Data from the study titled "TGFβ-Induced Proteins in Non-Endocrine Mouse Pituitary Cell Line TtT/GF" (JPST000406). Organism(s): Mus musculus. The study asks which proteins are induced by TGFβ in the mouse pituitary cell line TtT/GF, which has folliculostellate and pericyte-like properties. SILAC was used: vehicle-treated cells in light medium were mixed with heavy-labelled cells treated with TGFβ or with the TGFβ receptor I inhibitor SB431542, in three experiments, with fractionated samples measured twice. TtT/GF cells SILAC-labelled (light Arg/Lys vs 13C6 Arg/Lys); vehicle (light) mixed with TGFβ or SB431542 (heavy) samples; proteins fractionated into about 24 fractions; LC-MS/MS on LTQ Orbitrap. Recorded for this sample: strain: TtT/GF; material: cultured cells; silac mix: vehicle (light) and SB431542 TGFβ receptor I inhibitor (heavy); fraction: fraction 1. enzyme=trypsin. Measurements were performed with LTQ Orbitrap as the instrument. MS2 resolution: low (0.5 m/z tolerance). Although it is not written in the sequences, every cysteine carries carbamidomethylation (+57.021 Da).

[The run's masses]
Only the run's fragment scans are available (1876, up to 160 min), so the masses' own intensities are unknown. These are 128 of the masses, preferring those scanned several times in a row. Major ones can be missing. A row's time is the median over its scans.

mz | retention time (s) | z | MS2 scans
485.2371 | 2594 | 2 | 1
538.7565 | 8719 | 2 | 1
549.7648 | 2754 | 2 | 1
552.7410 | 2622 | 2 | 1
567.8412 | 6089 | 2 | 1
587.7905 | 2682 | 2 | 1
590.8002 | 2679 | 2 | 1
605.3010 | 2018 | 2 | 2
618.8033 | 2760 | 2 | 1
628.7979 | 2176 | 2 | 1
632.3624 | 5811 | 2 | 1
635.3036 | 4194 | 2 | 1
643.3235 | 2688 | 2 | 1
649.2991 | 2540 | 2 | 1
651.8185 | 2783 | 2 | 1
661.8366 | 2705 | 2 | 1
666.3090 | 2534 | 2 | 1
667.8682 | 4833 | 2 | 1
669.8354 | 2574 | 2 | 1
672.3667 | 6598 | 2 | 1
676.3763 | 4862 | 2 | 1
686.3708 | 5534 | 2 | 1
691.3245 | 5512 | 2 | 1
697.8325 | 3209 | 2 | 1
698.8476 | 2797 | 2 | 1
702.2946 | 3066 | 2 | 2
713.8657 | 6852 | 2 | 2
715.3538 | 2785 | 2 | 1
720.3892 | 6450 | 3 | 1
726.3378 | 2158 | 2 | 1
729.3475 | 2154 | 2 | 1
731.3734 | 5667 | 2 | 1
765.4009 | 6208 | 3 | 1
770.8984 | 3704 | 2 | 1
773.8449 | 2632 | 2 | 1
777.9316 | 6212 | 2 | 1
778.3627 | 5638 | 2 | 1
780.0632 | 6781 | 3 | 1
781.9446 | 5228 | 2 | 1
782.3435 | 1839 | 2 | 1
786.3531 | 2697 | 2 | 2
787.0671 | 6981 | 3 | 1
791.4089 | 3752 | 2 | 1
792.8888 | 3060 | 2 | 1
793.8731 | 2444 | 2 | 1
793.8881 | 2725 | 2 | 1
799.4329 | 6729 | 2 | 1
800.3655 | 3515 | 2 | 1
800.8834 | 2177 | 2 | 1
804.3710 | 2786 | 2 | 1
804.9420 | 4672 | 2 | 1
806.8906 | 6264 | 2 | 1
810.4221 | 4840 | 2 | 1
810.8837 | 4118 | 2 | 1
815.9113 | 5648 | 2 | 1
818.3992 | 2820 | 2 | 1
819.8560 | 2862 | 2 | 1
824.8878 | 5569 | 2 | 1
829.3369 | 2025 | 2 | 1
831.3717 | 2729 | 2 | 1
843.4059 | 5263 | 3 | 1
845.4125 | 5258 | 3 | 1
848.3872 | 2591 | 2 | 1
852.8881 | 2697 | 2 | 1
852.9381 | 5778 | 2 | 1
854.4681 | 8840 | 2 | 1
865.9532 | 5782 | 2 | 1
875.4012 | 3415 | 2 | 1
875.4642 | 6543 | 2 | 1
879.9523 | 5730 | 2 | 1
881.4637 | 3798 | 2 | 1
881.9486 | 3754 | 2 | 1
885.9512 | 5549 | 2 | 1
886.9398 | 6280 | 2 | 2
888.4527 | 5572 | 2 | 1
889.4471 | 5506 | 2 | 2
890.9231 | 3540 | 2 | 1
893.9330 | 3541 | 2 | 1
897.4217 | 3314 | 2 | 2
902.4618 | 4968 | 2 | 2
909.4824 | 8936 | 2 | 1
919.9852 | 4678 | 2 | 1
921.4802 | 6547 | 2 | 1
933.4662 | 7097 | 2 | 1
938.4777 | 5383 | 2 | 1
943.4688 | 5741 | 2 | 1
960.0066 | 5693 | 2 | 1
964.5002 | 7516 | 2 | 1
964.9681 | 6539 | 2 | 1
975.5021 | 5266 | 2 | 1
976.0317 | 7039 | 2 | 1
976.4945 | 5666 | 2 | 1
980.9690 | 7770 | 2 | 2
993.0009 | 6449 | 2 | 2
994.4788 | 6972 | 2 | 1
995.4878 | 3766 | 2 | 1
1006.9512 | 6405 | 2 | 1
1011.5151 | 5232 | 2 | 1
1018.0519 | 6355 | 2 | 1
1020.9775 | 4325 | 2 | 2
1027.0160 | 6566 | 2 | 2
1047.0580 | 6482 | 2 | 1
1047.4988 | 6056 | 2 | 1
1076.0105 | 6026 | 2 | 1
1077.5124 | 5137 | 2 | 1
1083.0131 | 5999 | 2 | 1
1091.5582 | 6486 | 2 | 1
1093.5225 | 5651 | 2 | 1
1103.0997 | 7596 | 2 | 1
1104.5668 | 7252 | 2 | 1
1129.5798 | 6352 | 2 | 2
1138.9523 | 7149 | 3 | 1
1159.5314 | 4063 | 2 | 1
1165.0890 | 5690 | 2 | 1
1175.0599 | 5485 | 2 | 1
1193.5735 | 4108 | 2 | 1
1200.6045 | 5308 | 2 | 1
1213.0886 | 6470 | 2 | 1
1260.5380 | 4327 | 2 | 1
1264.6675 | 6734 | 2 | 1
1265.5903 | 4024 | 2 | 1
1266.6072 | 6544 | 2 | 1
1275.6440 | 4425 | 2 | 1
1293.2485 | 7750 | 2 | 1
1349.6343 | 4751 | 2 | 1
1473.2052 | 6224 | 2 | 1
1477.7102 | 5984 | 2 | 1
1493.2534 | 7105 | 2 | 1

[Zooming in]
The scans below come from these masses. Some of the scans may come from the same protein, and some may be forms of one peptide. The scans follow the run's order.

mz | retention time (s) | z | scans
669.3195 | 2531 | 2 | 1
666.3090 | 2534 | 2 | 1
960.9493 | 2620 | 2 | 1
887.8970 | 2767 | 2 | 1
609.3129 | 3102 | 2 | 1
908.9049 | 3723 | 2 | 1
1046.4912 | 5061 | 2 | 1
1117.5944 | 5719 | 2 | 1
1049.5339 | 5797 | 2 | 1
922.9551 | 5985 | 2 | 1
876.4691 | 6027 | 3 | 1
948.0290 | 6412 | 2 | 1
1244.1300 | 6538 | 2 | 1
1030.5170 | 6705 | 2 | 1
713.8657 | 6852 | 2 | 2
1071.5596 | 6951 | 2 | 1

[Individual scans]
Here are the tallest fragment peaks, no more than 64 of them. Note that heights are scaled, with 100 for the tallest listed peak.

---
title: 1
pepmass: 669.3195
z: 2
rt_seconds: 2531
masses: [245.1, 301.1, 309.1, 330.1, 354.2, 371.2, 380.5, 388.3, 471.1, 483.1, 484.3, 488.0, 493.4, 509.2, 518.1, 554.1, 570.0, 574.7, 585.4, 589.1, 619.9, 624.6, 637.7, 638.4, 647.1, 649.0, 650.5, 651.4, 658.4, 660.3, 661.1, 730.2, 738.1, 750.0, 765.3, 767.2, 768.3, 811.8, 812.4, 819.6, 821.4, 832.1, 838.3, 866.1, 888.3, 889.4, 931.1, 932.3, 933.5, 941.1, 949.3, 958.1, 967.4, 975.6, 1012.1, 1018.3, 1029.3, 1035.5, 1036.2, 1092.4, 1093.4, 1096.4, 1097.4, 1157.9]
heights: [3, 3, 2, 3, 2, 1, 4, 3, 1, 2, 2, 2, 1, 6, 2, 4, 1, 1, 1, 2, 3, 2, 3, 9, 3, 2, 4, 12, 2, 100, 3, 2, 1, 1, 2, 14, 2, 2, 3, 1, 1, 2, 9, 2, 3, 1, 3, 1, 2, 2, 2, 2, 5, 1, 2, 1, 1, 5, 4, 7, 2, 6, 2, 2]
Peak labels:
ion	m/z
y2	309.1
b4-NH3	483.1
y4	509.2
b5-NH3	554.1
y5	638.4
p-H2O 2+	660.3
y6	767.2
y6 isotope	768.3
b7-NH3	812.4
y7	838.3
y8-H2O	949.3
y8	967.4
y9	1096.4
y9 isotope	1097.4
What it could be:
1. QLEEAEEEAQR(+6.02) (prob. 0.99)
From: Myosin-9 (Myh9, Q8VDD5)

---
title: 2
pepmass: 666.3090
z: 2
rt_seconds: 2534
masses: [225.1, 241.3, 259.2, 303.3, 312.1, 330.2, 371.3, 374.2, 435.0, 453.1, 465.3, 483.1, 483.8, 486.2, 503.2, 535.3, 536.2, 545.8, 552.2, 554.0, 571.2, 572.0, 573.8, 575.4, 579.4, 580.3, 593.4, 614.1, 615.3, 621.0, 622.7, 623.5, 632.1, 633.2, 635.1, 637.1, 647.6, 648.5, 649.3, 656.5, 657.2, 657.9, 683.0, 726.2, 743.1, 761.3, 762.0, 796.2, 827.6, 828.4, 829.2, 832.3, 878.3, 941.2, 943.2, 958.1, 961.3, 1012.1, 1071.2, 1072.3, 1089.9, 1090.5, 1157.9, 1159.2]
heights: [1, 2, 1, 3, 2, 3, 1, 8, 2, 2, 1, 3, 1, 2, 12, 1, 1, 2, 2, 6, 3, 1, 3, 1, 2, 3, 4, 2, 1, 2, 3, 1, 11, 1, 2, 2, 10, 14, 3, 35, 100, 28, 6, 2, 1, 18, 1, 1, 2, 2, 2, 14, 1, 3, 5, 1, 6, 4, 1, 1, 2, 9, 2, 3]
Compared with scan 1, the neutral mass is about 6.02 Da lighter. Moved by the same mass: that scan's y2 to 303.3, y4 to 503.2, y5 to 632.1, y6 to 761.3, y7 to 832.3.
Peak labels:
ion	m/z
y2	303.3
y3	374.2
b4-NH3	483.1
y4	503.2
b5	571.2
b5 isotope	572.0
y5	632.1
y5 isotope	633.2
p-H2O 2+	657.2
y6	761.3
b7	829.2
y7	832.3
b8-NH3	941.2
y8-H2O	943.2
y8	961.3
y9	1090.5
What it could be:
1. QLEEAEEEAQR (prob. 0.99)
From: Myosin-9 (Myh9, Q8VDD5)

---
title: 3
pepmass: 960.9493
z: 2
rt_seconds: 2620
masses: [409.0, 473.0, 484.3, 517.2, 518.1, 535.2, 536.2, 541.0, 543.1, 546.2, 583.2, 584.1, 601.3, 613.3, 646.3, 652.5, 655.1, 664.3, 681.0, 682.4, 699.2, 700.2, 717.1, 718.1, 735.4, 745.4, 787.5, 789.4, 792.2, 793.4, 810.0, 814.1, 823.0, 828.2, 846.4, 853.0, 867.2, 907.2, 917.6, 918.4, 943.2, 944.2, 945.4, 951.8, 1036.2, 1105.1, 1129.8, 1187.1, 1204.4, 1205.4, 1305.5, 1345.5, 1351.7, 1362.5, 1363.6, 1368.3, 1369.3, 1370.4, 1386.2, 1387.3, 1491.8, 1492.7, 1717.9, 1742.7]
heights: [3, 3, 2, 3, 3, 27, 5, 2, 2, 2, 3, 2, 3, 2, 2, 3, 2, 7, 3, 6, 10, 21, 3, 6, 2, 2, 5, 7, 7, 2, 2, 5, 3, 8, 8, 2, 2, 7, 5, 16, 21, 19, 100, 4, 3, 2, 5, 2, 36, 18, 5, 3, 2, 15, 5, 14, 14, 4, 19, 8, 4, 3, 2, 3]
Peak labels:
ion	m/z
y5-H2O	517.2
y5-NH3	518.1
y5	535.2
y5 isotope	536.2
b5-H2O	541.0
y6-H2O	646.3
y6	664.3
b7-H2O	699.2
b7-NH3	700.2
y7-NH3	718.1
y7	735.4
y8	792.2
y8 isotope	793.4
b8	814.1
y17 2+	853.0
b9-H2O	867.2
y9	907.2
p-H2O 2+	951.8
y10	1036.2
y12	1204.4
y12 isotope	1205.4
y13	1305.5
y14-NH3	1345.5
y14	1362.5
y14 isotope	1363.6
b14-H2O	1368.3
b14-H2O isotope	1369.3
b14	1386.2
b14 isotope	1387.3
What it could be:
1. SENVEGTPAEDGAEPGSLR(+6.02) (prob. 0.99)
From: DNA topoisomerase 2-alpha (Top2a, Q01320)

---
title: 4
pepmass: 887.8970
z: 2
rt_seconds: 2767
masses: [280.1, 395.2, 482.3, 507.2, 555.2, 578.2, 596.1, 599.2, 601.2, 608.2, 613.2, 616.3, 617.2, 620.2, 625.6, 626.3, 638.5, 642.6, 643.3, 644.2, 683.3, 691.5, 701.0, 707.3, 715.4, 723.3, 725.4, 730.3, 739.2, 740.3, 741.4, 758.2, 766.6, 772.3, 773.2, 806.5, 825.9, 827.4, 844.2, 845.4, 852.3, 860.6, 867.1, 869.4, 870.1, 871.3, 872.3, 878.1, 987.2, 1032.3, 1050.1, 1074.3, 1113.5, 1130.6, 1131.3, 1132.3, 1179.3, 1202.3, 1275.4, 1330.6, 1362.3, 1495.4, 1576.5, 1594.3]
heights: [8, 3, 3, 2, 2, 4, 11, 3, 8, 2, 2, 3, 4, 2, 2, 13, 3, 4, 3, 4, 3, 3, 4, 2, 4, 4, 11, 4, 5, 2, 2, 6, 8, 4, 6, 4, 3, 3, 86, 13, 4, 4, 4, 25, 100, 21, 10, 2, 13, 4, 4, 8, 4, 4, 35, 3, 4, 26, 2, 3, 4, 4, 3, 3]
Peak labels:
ion	m/z
y2	280.1
y3	395.2
b5-H2O	555.2
y5-H2O	578.2
y5	596.1
b6-H2O	626.3
b6	644.2
y6-H2O	707.3
y13 2+	723.3
y6	725.4
y7	872.3
y8	987.2
b10-H2O	1032.3
y9	1074.3
y10	1131.3
y10 isotope	1132.3
b11	1179.3
y11	1202.3
b12-H2O	1275.4
y12	1330.6
b14	1495.4
b15-H2O	1576.5
What it could be:
1. ELSDQAGSDFENSDVR(+6.02) (prob. 0.99)
From: Heat shock 70 kDa protein 12A (Hspa12a, Q8K0U4)

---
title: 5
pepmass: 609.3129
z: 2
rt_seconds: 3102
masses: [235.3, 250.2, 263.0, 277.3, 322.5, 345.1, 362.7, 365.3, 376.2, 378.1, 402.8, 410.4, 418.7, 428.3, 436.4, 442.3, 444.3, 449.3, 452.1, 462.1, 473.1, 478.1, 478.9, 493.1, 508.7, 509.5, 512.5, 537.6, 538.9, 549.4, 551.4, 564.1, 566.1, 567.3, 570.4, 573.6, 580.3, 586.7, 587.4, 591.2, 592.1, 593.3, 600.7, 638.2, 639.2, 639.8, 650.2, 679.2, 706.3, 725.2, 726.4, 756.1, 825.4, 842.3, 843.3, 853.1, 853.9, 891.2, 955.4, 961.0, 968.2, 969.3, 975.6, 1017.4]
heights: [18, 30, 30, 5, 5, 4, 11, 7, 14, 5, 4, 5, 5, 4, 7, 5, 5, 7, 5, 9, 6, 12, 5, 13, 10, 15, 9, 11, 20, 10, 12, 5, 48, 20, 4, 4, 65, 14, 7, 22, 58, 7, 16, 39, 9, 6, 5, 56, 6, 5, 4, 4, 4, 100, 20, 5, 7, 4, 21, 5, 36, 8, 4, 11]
Peak labels:
ion	m/z
y2	250.2
b2	263.0
b3	376.2
y8 2+	478.1
y4	493.1
y5	580.3
b5	638.2
b5 isotope	639.2
y6	679.2
b6	725.2
y7	842.3
y7 isotope	843.3
y8	955.4
b8	968.2
b8 isotope	969.3
What it could be:
1. DFIYVSQDPK(+6.02) (prob. 0.99)
From: Trifunctional enzyme subunit beta, mitochondrial (Hadhb, Q99JY0)

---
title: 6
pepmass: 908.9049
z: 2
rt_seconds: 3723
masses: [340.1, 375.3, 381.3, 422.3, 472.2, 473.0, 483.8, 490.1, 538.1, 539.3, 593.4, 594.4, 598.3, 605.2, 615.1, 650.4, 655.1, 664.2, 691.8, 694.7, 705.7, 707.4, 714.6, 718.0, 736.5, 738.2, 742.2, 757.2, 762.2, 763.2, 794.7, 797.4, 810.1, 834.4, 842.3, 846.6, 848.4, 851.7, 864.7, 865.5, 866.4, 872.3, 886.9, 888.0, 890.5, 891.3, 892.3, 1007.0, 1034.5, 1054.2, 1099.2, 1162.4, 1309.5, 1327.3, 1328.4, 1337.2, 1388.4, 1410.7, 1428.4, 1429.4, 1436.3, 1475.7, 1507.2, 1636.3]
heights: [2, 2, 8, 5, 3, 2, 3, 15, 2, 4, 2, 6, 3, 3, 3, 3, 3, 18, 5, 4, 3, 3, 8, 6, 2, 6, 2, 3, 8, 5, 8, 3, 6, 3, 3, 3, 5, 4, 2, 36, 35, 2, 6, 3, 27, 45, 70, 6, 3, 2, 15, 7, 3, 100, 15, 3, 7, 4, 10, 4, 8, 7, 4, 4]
Peak labels:
ion	m/z
y3	381.3
b4	490.1
y12 2+	664.2
y13 2+	714.6
b6	718.0
b7-H2O	757.2
y14-H2O 2+	762.2
y7	810.1
b9	1007.0
y10	1099.2
y12	1327.3
y12 isotope	1328.4
b12	1337.2
y13	1428.4
y13 isotope	1429.4
b13	1436.3
b15	1636.3
What it could be:
1. DCLTPMGMTSENVAER(+6.02) (prob. 0.99)
From: 3-ketoacyl-CoA thiolase A, peroxisomal (Acaa1a, Q921H8)

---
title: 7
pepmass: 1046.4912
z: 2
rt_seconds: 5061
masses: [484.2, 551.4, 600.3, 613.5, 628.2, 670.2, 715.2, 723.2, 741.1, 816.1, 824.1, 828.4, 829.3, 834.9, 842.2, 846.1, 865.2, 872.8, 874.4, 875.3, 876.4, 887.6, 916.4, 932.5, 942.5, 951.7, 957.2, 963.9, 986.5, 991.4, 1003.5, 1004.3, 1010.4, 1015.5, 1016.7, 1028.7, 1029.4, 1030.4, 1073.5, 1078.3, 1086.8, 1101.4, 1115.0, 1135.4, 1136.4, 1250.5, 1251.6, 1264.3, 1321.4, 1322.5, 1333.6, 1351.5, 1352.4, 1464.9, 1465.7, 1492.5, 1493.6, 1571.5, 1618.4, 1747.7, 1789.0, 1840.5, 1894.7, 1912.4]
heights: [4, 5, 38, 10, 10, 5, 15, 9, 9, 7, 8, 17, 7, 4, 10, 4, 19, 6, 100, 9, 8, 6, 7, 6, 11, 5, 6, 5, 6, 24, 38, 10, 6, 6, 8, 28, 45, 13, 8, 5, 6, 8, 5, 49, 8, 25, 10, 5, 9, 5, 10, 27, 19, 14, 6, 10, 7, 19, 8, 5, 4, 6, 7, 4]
Peak labels:
ion	m/z
y6	600.3
b6	628.2
y7	715.2
b7-H2O	723.2
b7	741.1
y8	828.4
y8 isotope	829.3
b8	842.2
y16 2+	874.4
y9	991.4
y10	1078.3
b11	1101.4
y11	1135.4
y11 isotope	1136.4
y12	1250.5
y12 isotope	1251.6
y13	1351.5
y13 isotope	1352.4
b14	1492.5
b14 isotope	1493.6
y16	1747.7
What it could be:
1. ATGDPWLTDGSYLDGSGFAR(+6.02) (prob. 0.99)
From: Laminin subunit alpha-5 (Lama5, Q61001)

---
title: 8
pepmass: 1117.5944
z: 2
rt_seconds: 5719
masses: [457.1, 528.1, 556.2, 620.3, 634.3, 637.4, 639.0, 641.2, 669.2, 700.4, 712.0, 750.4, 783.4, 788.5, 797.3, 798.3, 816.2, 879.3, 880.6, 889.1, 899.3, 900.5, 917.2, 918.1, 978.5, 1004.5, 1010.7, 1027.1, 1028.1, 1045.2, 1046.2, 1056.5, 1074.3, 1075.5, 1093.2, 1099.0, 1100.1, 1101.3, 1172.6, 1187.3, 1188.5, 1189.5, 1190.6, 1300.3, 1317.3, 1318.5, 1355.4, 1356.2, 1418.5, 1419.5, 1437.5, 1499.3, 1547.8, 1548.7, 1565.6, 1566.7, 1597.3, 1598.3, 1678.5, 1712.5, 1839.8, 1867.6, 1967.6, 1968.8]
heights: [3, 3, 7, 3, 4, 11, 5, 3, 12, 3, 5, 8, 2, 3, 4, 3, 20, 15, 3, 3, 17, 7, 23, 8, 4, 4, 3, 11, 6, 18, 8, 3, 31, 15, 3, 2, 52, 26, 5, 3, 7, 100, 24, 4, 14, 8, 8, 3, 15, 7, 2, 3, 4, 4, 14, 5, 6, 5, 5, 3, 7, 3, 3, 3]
Peak labels:
ion	m/z
b4	457.1
a5	528.1
b5	556.2
y5	637.4
a6	641.2
b6	669.2
y6	750.4
y13 2+	783.4
b7	816.2
y7	879.3
b8-H2O	899.3
b8-H2O isotope	900.5
b8	917.2
b8 isotope	918.1
y8	978.5
b9-H2O	1027.1
b9-H2O isotope	1028.1
b9	1045.2
b9 isotope	1046.2
y9-H2O	1074.3
y9-H2O isotope	1075.5
y10	1189.5
y10 isotope	1190.6
y11-NH3	1300.3
y11	1317.3
y11 isotope	1318.5
b12	1355.4
b12 isotope	1356.2
y12	1418.5
y12 isotope	1419.5
y13	1565.6
y13 isotope	1566.7
y14	1678.5
b16	1839.8
What it could be:
1. DIVEVLFTQPNVELNQQNK(+6.02) (prob. 0.99)
From: Osteoclast-stimulating factor 1 (Ostf1, Q62422)

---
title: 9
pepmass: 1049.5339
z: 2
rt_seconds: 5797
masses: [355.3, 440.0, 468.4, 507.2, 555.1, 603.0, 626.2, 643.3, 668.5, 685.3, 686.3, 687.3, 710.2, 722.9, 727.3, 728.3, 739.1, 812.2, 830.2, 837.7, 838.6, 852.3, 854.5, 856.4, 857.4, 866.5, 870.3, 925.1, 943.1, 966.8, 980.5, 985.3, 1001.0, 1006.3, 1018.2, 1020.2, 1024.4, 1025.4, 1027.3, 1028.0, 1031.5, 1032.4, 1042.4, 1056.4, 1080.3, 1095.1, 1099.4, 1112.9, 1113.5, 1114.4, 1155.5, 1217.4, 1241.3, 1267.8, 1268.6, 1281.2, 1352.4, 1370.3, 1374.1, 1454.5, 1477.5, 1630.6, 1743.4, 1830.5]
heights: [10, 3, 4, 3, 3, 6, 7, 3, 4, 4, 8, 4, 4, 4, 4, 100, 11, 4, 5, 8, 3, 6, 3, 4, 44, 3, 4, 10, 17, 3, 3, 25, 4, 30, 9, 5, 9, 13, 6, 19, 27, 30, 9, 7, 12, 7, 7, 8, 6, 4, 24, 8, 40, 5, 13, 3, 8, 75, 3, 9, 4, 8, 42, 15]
Peak labels:
ion	m/z
y3	355.3
y4	468.4
b6-H2O	555.1
y6-H2O	710.2
y6	728.3
b8-H2O	812.2
b8	830.2
y7	857.4
b9-H2O	925.1
b9	943.1
y8	985.3
y9-H2O	1024.4
y9-NH3	1025.4
y9	1042.4
b10	1056.4
b11	1113.5
b11 isotope	1114.4
y10	1155.5
b12	1241.3
y11	1268.6
b13-H2O	1352.4
b13	1370.3
y12	1454.5
b15	1630.6
b16	1743.4
b17	1830.5
What it could be:
1. DASVAEAWLLGQEPYLSSR(+6.02) (prob. 0.99)
From: Spectrin beta chain, non-erythrocytic 1 (Sptbn1, Q62261)

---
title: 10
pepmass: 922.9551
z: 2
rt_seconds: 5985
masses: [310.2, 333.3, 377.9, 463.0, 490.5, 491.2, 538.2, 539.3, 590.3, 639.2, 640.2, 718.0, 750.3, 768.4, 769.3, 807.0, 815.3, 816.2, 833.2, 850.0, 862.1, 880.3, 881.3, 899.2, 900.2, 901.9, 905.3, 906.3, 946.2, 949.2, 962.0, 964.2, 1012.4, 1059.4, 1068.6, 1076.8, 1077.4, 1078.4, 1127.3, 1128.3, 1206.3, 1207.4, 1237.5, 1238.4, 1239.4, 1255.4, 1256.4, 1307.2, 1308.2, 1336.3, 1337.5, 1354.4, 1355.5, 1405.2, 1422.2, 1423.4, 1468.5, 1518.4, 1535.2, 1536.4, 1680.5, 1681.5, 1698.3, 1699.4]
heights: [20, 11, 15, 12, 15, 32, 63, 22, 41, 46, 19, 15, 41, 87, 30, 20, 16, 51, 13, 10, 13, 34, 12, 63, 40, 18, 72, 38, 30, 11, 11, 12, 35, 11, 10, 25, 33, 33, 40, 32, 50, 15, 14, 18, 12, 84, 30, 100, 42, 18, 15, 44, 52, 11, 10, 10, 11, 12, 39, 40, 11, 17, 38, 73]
Peak labels:
ion	m/z
y2	310.2
b3	377.9
a4	463.0
b4	491.2
y4	538.2
y4 isotope	539.3
b5	590.3
y5	639.2
y5 isotope	640.2
b6	718.0
y6	768.4
y6 isotope	769.3
y13-H2O 2+	807.0
b7-H2O	815.3
y13 2+ or b7-NH3	816.2
b7	833.2
y7	899.2
y7 isotope	900.2
b8	946.2
y8	1012.4
b9-H2O	1059.4
b9	1077.4
y9	1127.3
y9 isotope	1128.3
b10	1206.3
b10 isotope	1207.4
y10-H2O	1237.5
y10-NH3	1238.4
y10-NH3 isotope	1239.4
y10	1255.4
y10 isotope	1256.4
y11	1354.4
b12	1422.2
b12 isotope	1423.4
b14-NH3	1681.5
What it could be:
1. DVYIVQDLMETDLYK (prob. 0.99)
From: Mitogen-activated protein kinase 1 (Mapk1, P63085) (or a close relative)

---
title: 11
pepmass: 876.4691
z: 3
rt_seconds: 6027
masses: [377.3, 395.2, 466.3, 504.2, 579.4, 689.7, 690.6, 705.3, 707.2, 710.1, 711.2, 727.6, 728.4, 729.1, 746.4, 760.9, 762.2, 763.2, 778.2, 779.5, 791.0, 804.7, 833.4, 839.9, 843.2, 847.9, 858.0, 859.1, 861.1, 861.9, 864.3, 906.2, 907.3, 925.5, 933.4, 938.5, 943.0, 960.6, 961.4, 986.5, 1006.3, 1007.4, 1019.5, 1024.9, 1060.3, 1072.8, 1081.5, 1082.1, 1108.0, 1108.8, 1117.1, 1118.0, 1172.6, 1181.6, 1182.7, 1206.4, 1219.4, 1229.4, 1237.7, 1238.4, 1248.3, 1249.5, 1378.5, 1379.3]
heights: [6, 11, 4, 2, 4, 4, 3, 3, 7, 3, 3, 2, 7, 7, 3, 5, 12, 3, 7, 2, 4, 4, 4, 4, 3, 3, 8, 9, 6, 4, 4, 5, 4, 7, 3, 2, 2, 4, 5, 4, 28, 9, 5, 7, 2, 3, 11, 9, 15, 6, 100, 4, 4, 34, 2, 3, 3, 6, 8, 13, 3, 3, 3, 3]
Peak labels:
ion	m/z
y3	395.2
y4	466.3
y5	579.4
y6	707.2
y7	778.2
b15 2+	804.7
y8	906.2
b17 2+	925.5
y9	1019.5
b19 2+	1024.9
b20 2+	1081.5
b21-H2O 2+	1108.0
b21 2+	1117.1
b22 2+	1181.6
y11	1219.4
What it could be:
1. K(+6.02)LEGDSTDLSDQIAELQAQIAELK(+6.02) (prob. 0.90)
From: Myosin-9 (Myh9, Q8VDD5)

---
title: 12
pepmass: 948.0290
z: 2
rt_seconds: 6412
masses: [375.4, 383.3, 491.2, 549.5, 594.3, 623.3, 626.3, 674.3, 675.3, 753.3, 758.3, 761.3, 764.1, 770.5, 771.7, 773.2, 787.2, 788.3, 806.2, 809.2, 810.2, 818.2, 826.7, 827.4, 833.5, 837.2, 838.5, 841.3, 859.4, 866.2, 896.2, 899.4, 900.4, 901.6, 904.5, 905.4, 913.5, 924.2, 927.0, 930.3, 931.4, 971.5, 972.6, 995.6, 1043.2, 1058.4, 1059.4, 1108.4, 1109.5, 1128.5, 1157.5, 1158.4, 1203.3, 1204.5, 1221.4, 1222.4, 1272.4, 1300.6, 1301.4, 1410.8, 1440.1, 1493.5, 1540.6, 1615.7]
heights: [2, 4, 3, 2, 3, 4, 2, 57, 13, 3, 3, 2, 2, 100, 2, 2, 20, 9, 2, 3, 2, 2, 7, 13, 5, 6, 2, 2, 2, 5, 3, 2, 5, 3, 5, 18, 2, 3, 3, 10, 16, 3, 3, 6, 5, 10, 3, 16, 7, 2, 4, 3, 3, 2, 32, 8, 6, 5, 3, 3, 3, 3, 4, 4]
Peak labels:
ion	m/z
b6	623.3
y6	674.3
y6 isotope	675.3
y15 2+	770.5
y7	787.2
y7 isotope	788.3
a8	809.2
y16 2+	827.4
b8	837.2
y8	900.4
y8 isotope	901.6
b9	924.2
y9	971.5
y10	1058.4
y10 isotope	1059.4
b11	1108.4
b11 isotope	1109.5
y11	1157.5
y11 isotope	1158.4
b12	1221.4
b12 isotope	1222.4
y12	1272.4
b13-H2O	1300.6
b13-H2O isotope	1301.4
b16-H2O	1615.7
What it could be:
1. IEIPGLDVSALLPSDLSR (prob. 0.99)
From: Carbonic anhydrase 9 (Ca9, Q8VHB5)

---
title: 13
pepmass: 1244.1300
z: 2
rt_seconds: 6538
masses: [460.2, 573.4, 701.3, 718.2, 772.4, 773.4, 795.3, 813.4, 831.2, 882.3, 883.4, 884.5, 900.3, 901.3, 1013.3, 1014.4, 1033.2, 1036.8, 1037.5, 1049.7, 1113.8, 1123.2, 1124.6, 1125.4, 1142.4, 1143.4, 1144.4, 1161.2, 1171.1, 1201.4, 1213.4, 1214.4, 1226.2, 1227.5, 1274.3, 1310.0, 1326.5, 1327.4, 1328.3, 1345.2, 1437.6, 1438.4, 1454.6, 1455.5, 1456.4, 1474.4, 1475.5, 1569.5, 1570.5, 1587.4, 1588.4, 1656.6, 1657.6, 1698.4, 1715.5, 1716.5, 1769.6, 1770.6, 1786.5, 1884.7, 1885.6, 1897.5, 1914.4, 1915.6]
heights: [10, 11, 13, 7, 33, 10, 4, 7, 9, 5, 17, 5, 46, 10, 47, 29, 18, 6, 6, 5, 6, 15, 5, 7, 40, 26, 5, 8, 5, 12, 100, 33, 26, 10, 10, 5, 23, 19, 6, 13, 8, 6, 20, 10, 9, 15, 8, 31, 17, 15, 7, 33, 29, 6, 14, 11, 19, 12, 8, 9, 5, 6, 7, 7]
Peak labels:
ion	m/z
y4	460.2
y5	573.4
y6	701.3
b7	718.2
y7	772.4
y7 isotope	773.4
b8	831.2
y8-H2O	882.3
y8	900.3
y8 isotope	901.3
y9	1013.3
y9 isotope	1014.4
b10	1033.2
y19 2+	1036.8
y21-H2O 2+	1113.8
y21 2+	1123.2
y10-NH3	1125.4
y10	1142.4
y10 isotope	1143.4
b11	1161.2
y11	1213.4
y11 isotope	1214.4
b12	1274.3
y12	1326.5
b13	1345.2
y13-NH3	1437.6
y13-NH3 isotope	1438.4
y13	1454.6
y13 isotope	1455.5
b14	1474.4
b14 isotope	1475.5
y14	1569.5
b15	1587.4
b15 isotope	1588.4
y15	1656.6
y15 isotope	1657.6
b16-NH3	1698.4
b16	1715.5
b16 isotope	1716.5
y16 or b17-NH3	1769.6
b17	1786.5
y17	1884.7
y17 isotope	1885.6
b18-NH3	1897.5
b18	1914.4
b18 isotope	1915.6
What it could be:
1. LEGDSTDLSDQIAELQAQIAELK (prob. 0.99)
From: Myosin-9 (Myh9, Q8VDD5)

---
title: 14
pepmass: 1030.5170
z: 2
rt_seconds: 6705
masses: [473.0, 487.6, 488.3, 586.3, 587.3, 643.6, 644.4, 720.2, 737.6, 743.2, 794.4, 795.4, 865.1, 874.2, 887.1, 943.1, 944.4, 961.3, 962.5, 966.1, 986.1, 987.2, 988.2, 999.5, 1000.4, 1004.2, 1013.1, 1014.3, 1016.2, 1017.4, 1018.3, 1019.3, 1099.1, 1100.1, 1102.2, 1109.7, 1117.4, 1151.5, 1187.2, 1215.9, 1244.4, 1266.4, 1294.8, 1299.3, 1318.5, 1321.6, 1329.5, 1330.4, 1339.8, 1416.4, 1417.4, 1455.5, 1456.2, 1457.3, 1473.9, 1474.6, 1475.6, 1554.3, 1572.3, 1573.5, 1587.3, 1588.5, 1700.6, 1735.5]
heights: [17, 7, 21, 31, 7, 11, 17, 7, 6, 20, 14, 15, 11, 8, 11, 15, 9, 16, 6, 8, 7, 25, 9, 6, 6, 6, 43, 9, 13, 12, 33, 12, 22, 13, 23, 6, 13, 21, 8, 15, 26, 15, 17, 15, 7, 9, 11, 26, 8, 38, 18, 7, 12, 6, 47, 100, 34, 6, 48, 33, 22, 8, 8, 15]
Peak labels: none made
What it could be: none found

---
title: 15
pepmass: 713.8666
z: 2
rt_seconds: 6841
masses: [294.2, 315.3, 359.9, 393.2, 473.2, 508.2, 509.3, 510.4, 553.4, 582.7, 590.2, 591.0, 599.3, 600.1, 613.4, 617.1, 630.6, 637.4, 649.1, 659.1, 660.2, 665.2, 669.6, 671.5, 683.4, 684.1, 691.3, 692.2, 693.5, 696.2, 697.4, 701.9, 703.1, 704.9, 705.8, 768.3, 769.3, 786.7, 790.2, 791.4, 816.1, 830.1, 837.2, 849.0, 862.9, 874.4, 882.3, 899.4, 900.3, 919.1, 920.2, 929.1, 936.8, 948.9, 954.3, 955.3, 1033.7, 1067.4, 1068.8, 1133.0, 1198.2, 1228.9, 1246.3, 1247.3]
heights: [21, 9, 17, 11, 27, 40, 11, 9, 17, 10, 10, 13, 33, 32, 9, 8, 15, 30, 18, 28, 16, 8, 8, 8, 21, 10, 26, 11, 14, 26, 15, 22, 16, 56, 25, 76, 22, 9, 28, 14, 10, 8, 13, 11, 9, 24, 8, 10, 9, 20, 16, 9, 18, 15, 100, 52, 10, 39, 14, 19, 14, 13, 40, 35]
Peak labels:
ion	m/z
y2	294.2
b3	359.9
y3	393.2
b4	473.2
y4	508.2
y4 isotope	509.3
y5	637.4
b5	659.1
p-H2O 2+	704.9
y6	768.3
y6 isotope	769.3
b6	790.2
b6 isotope	791.4
b7	919.1
y7	954.3
y7 isotope	955.3
y8	1067.4
b10	1246.3
b10 isotope	1247.3
What it could be:
1. DLMLWMEDVIR(+6.02) (prob. 0.99)
From: Spectrin beta chain, non-erythrocytic 1 (Sptbn1, Q62261)

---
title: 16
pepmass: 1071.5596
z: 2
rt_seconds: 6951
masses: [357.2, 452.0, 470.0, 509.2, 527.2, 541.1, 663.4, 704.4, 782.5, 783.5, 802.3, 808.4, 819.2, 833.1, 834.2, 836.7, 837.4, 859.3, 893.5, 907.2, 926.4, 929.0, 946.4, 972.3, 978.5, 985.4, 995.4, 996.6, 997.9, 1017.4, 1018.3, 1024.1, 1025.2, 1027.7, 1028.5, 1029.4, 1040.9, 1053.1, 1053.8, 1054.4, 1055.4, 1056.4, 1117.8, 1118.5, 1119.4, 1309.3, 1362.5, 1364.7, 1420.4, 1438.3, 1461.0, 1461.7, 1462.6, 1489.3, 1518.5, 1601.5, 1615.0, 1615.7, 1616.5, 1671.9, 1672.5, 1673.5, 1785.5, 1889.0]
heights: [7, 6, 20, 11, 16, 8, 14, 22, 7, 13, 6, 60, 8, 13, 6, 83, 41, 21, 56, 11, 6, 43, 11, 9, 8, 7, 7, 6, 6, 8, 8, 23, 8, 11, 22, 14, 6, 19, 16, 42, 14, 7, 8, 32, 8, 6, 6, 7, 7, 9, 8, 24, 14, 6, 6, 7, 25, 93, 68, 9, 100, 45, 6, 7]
Peak labels:
ion	m/z
b4	357.2
y4 or b5	470.0
b6-H2O	509.2
b6	527.2
y5	541.1
y6	704.4
y15 2+	808.4
y7	833.1
y7 isotope	834.2
y16 2+	836.7
y17 2+	893.5
b10-H2O	907.2
y18 2+	929.0
y8	946.4
y19 2+	985.4
y9	1017.4
y10	1118.5
y10 isotope	1119.4
b14	1309.3
y12	1364.7
b15-H2O	1420.4
y13	1461.7
y13 isotope	1462.6
y14	1518.5
b16	1601.5
y15	1615.7
y15 isotope	1616.5
y16	1672.5
y16 isotope	1673.5
b19	1889.0
What it could be:
1. DGLALGPGPFVTALEYATDTK(+6.02) (prob. 0.99)
From: Haloacid dehalogenase-like hydrolase domain-containing protein 2 (Hdhd2, Q3UGR5)

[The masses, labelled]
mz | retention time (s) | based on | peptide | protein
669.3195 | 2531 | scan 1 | QLEEAEEEAQR(+6.02) | Myh9
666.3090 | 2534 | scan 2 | QLEEAEEEAQR | Myh9
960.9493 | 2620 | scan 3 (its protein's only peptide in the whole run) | SENVEGTPAEDGAEPGSLR(+6.02) | Top2a (rests on one peptide)
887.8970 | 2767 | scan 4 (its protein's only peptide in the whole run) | ELSDQAGSDFENSDVR(+6.02) | Hspa12a (rests on one peptide)
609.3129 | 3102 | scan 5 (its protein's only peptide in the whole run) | DFIYVSQDPK(+6.02) | Hadhb (rests on one peptide)
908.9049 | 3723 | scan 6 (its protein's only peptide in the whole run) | DCLTPMGMTSENVAER(+6.02) | Acaa1a (rests on one peptide)
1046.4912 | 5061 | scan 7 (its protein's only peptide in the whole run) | ATGDPWLTDGSYLDGSGFAR(+6.02) | Lama5 (rests on one peptide)
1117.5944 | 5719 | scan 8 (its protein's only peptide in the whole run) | DIVEVLFTQPNVELNQQNK(+6.02) | Ostf1 (rests on one peptide)
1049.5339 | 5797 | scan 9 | DASVAEAWLLGQEPYLSSR(+6.02) | Sptbn1
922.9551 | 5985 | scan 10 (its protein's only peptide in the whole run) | DVYIVQDLMETDLYK | Mapk1 (or a close relative) (rests on one peptide)
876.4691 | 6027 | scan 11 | K(+6.02)LEGDSTDLSDQIAELQAQIAELK(+6.02) | Myh9
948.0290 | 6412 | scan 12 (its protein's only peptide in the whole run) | IEIPGLDVSALLPSDLSR | Ca9 (rests on one peptide)
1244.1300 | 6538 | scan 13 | LEGDSTDLSDQIAELQAQIAELK | Myh9
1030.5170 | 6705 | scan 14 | not assigned | -
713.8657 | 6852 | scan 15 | DLMLWMEDVIR(+6.02) | Sptbn1
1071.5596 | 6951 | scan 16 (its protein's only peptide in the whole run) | DGLALGPGPFVTALEYATDTK(+6.02) | Hdhd2 (rests on one peptide)

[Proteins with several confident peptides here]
- Scans 1, 2, 11 and 13: 3 peptides of Myosin-9 (Myh9, Q8VDD5). These scans cover residues 1052-1075 and 1878-1888 of its 1960 residues.
- Scans 9 and 15: 2 peptides of Spectrin beta chain, non-erythrocytic 1 (Sptbn1, Q62261). These scans cover residues 1922-1932 and 2025-2043 of its 2363 residues.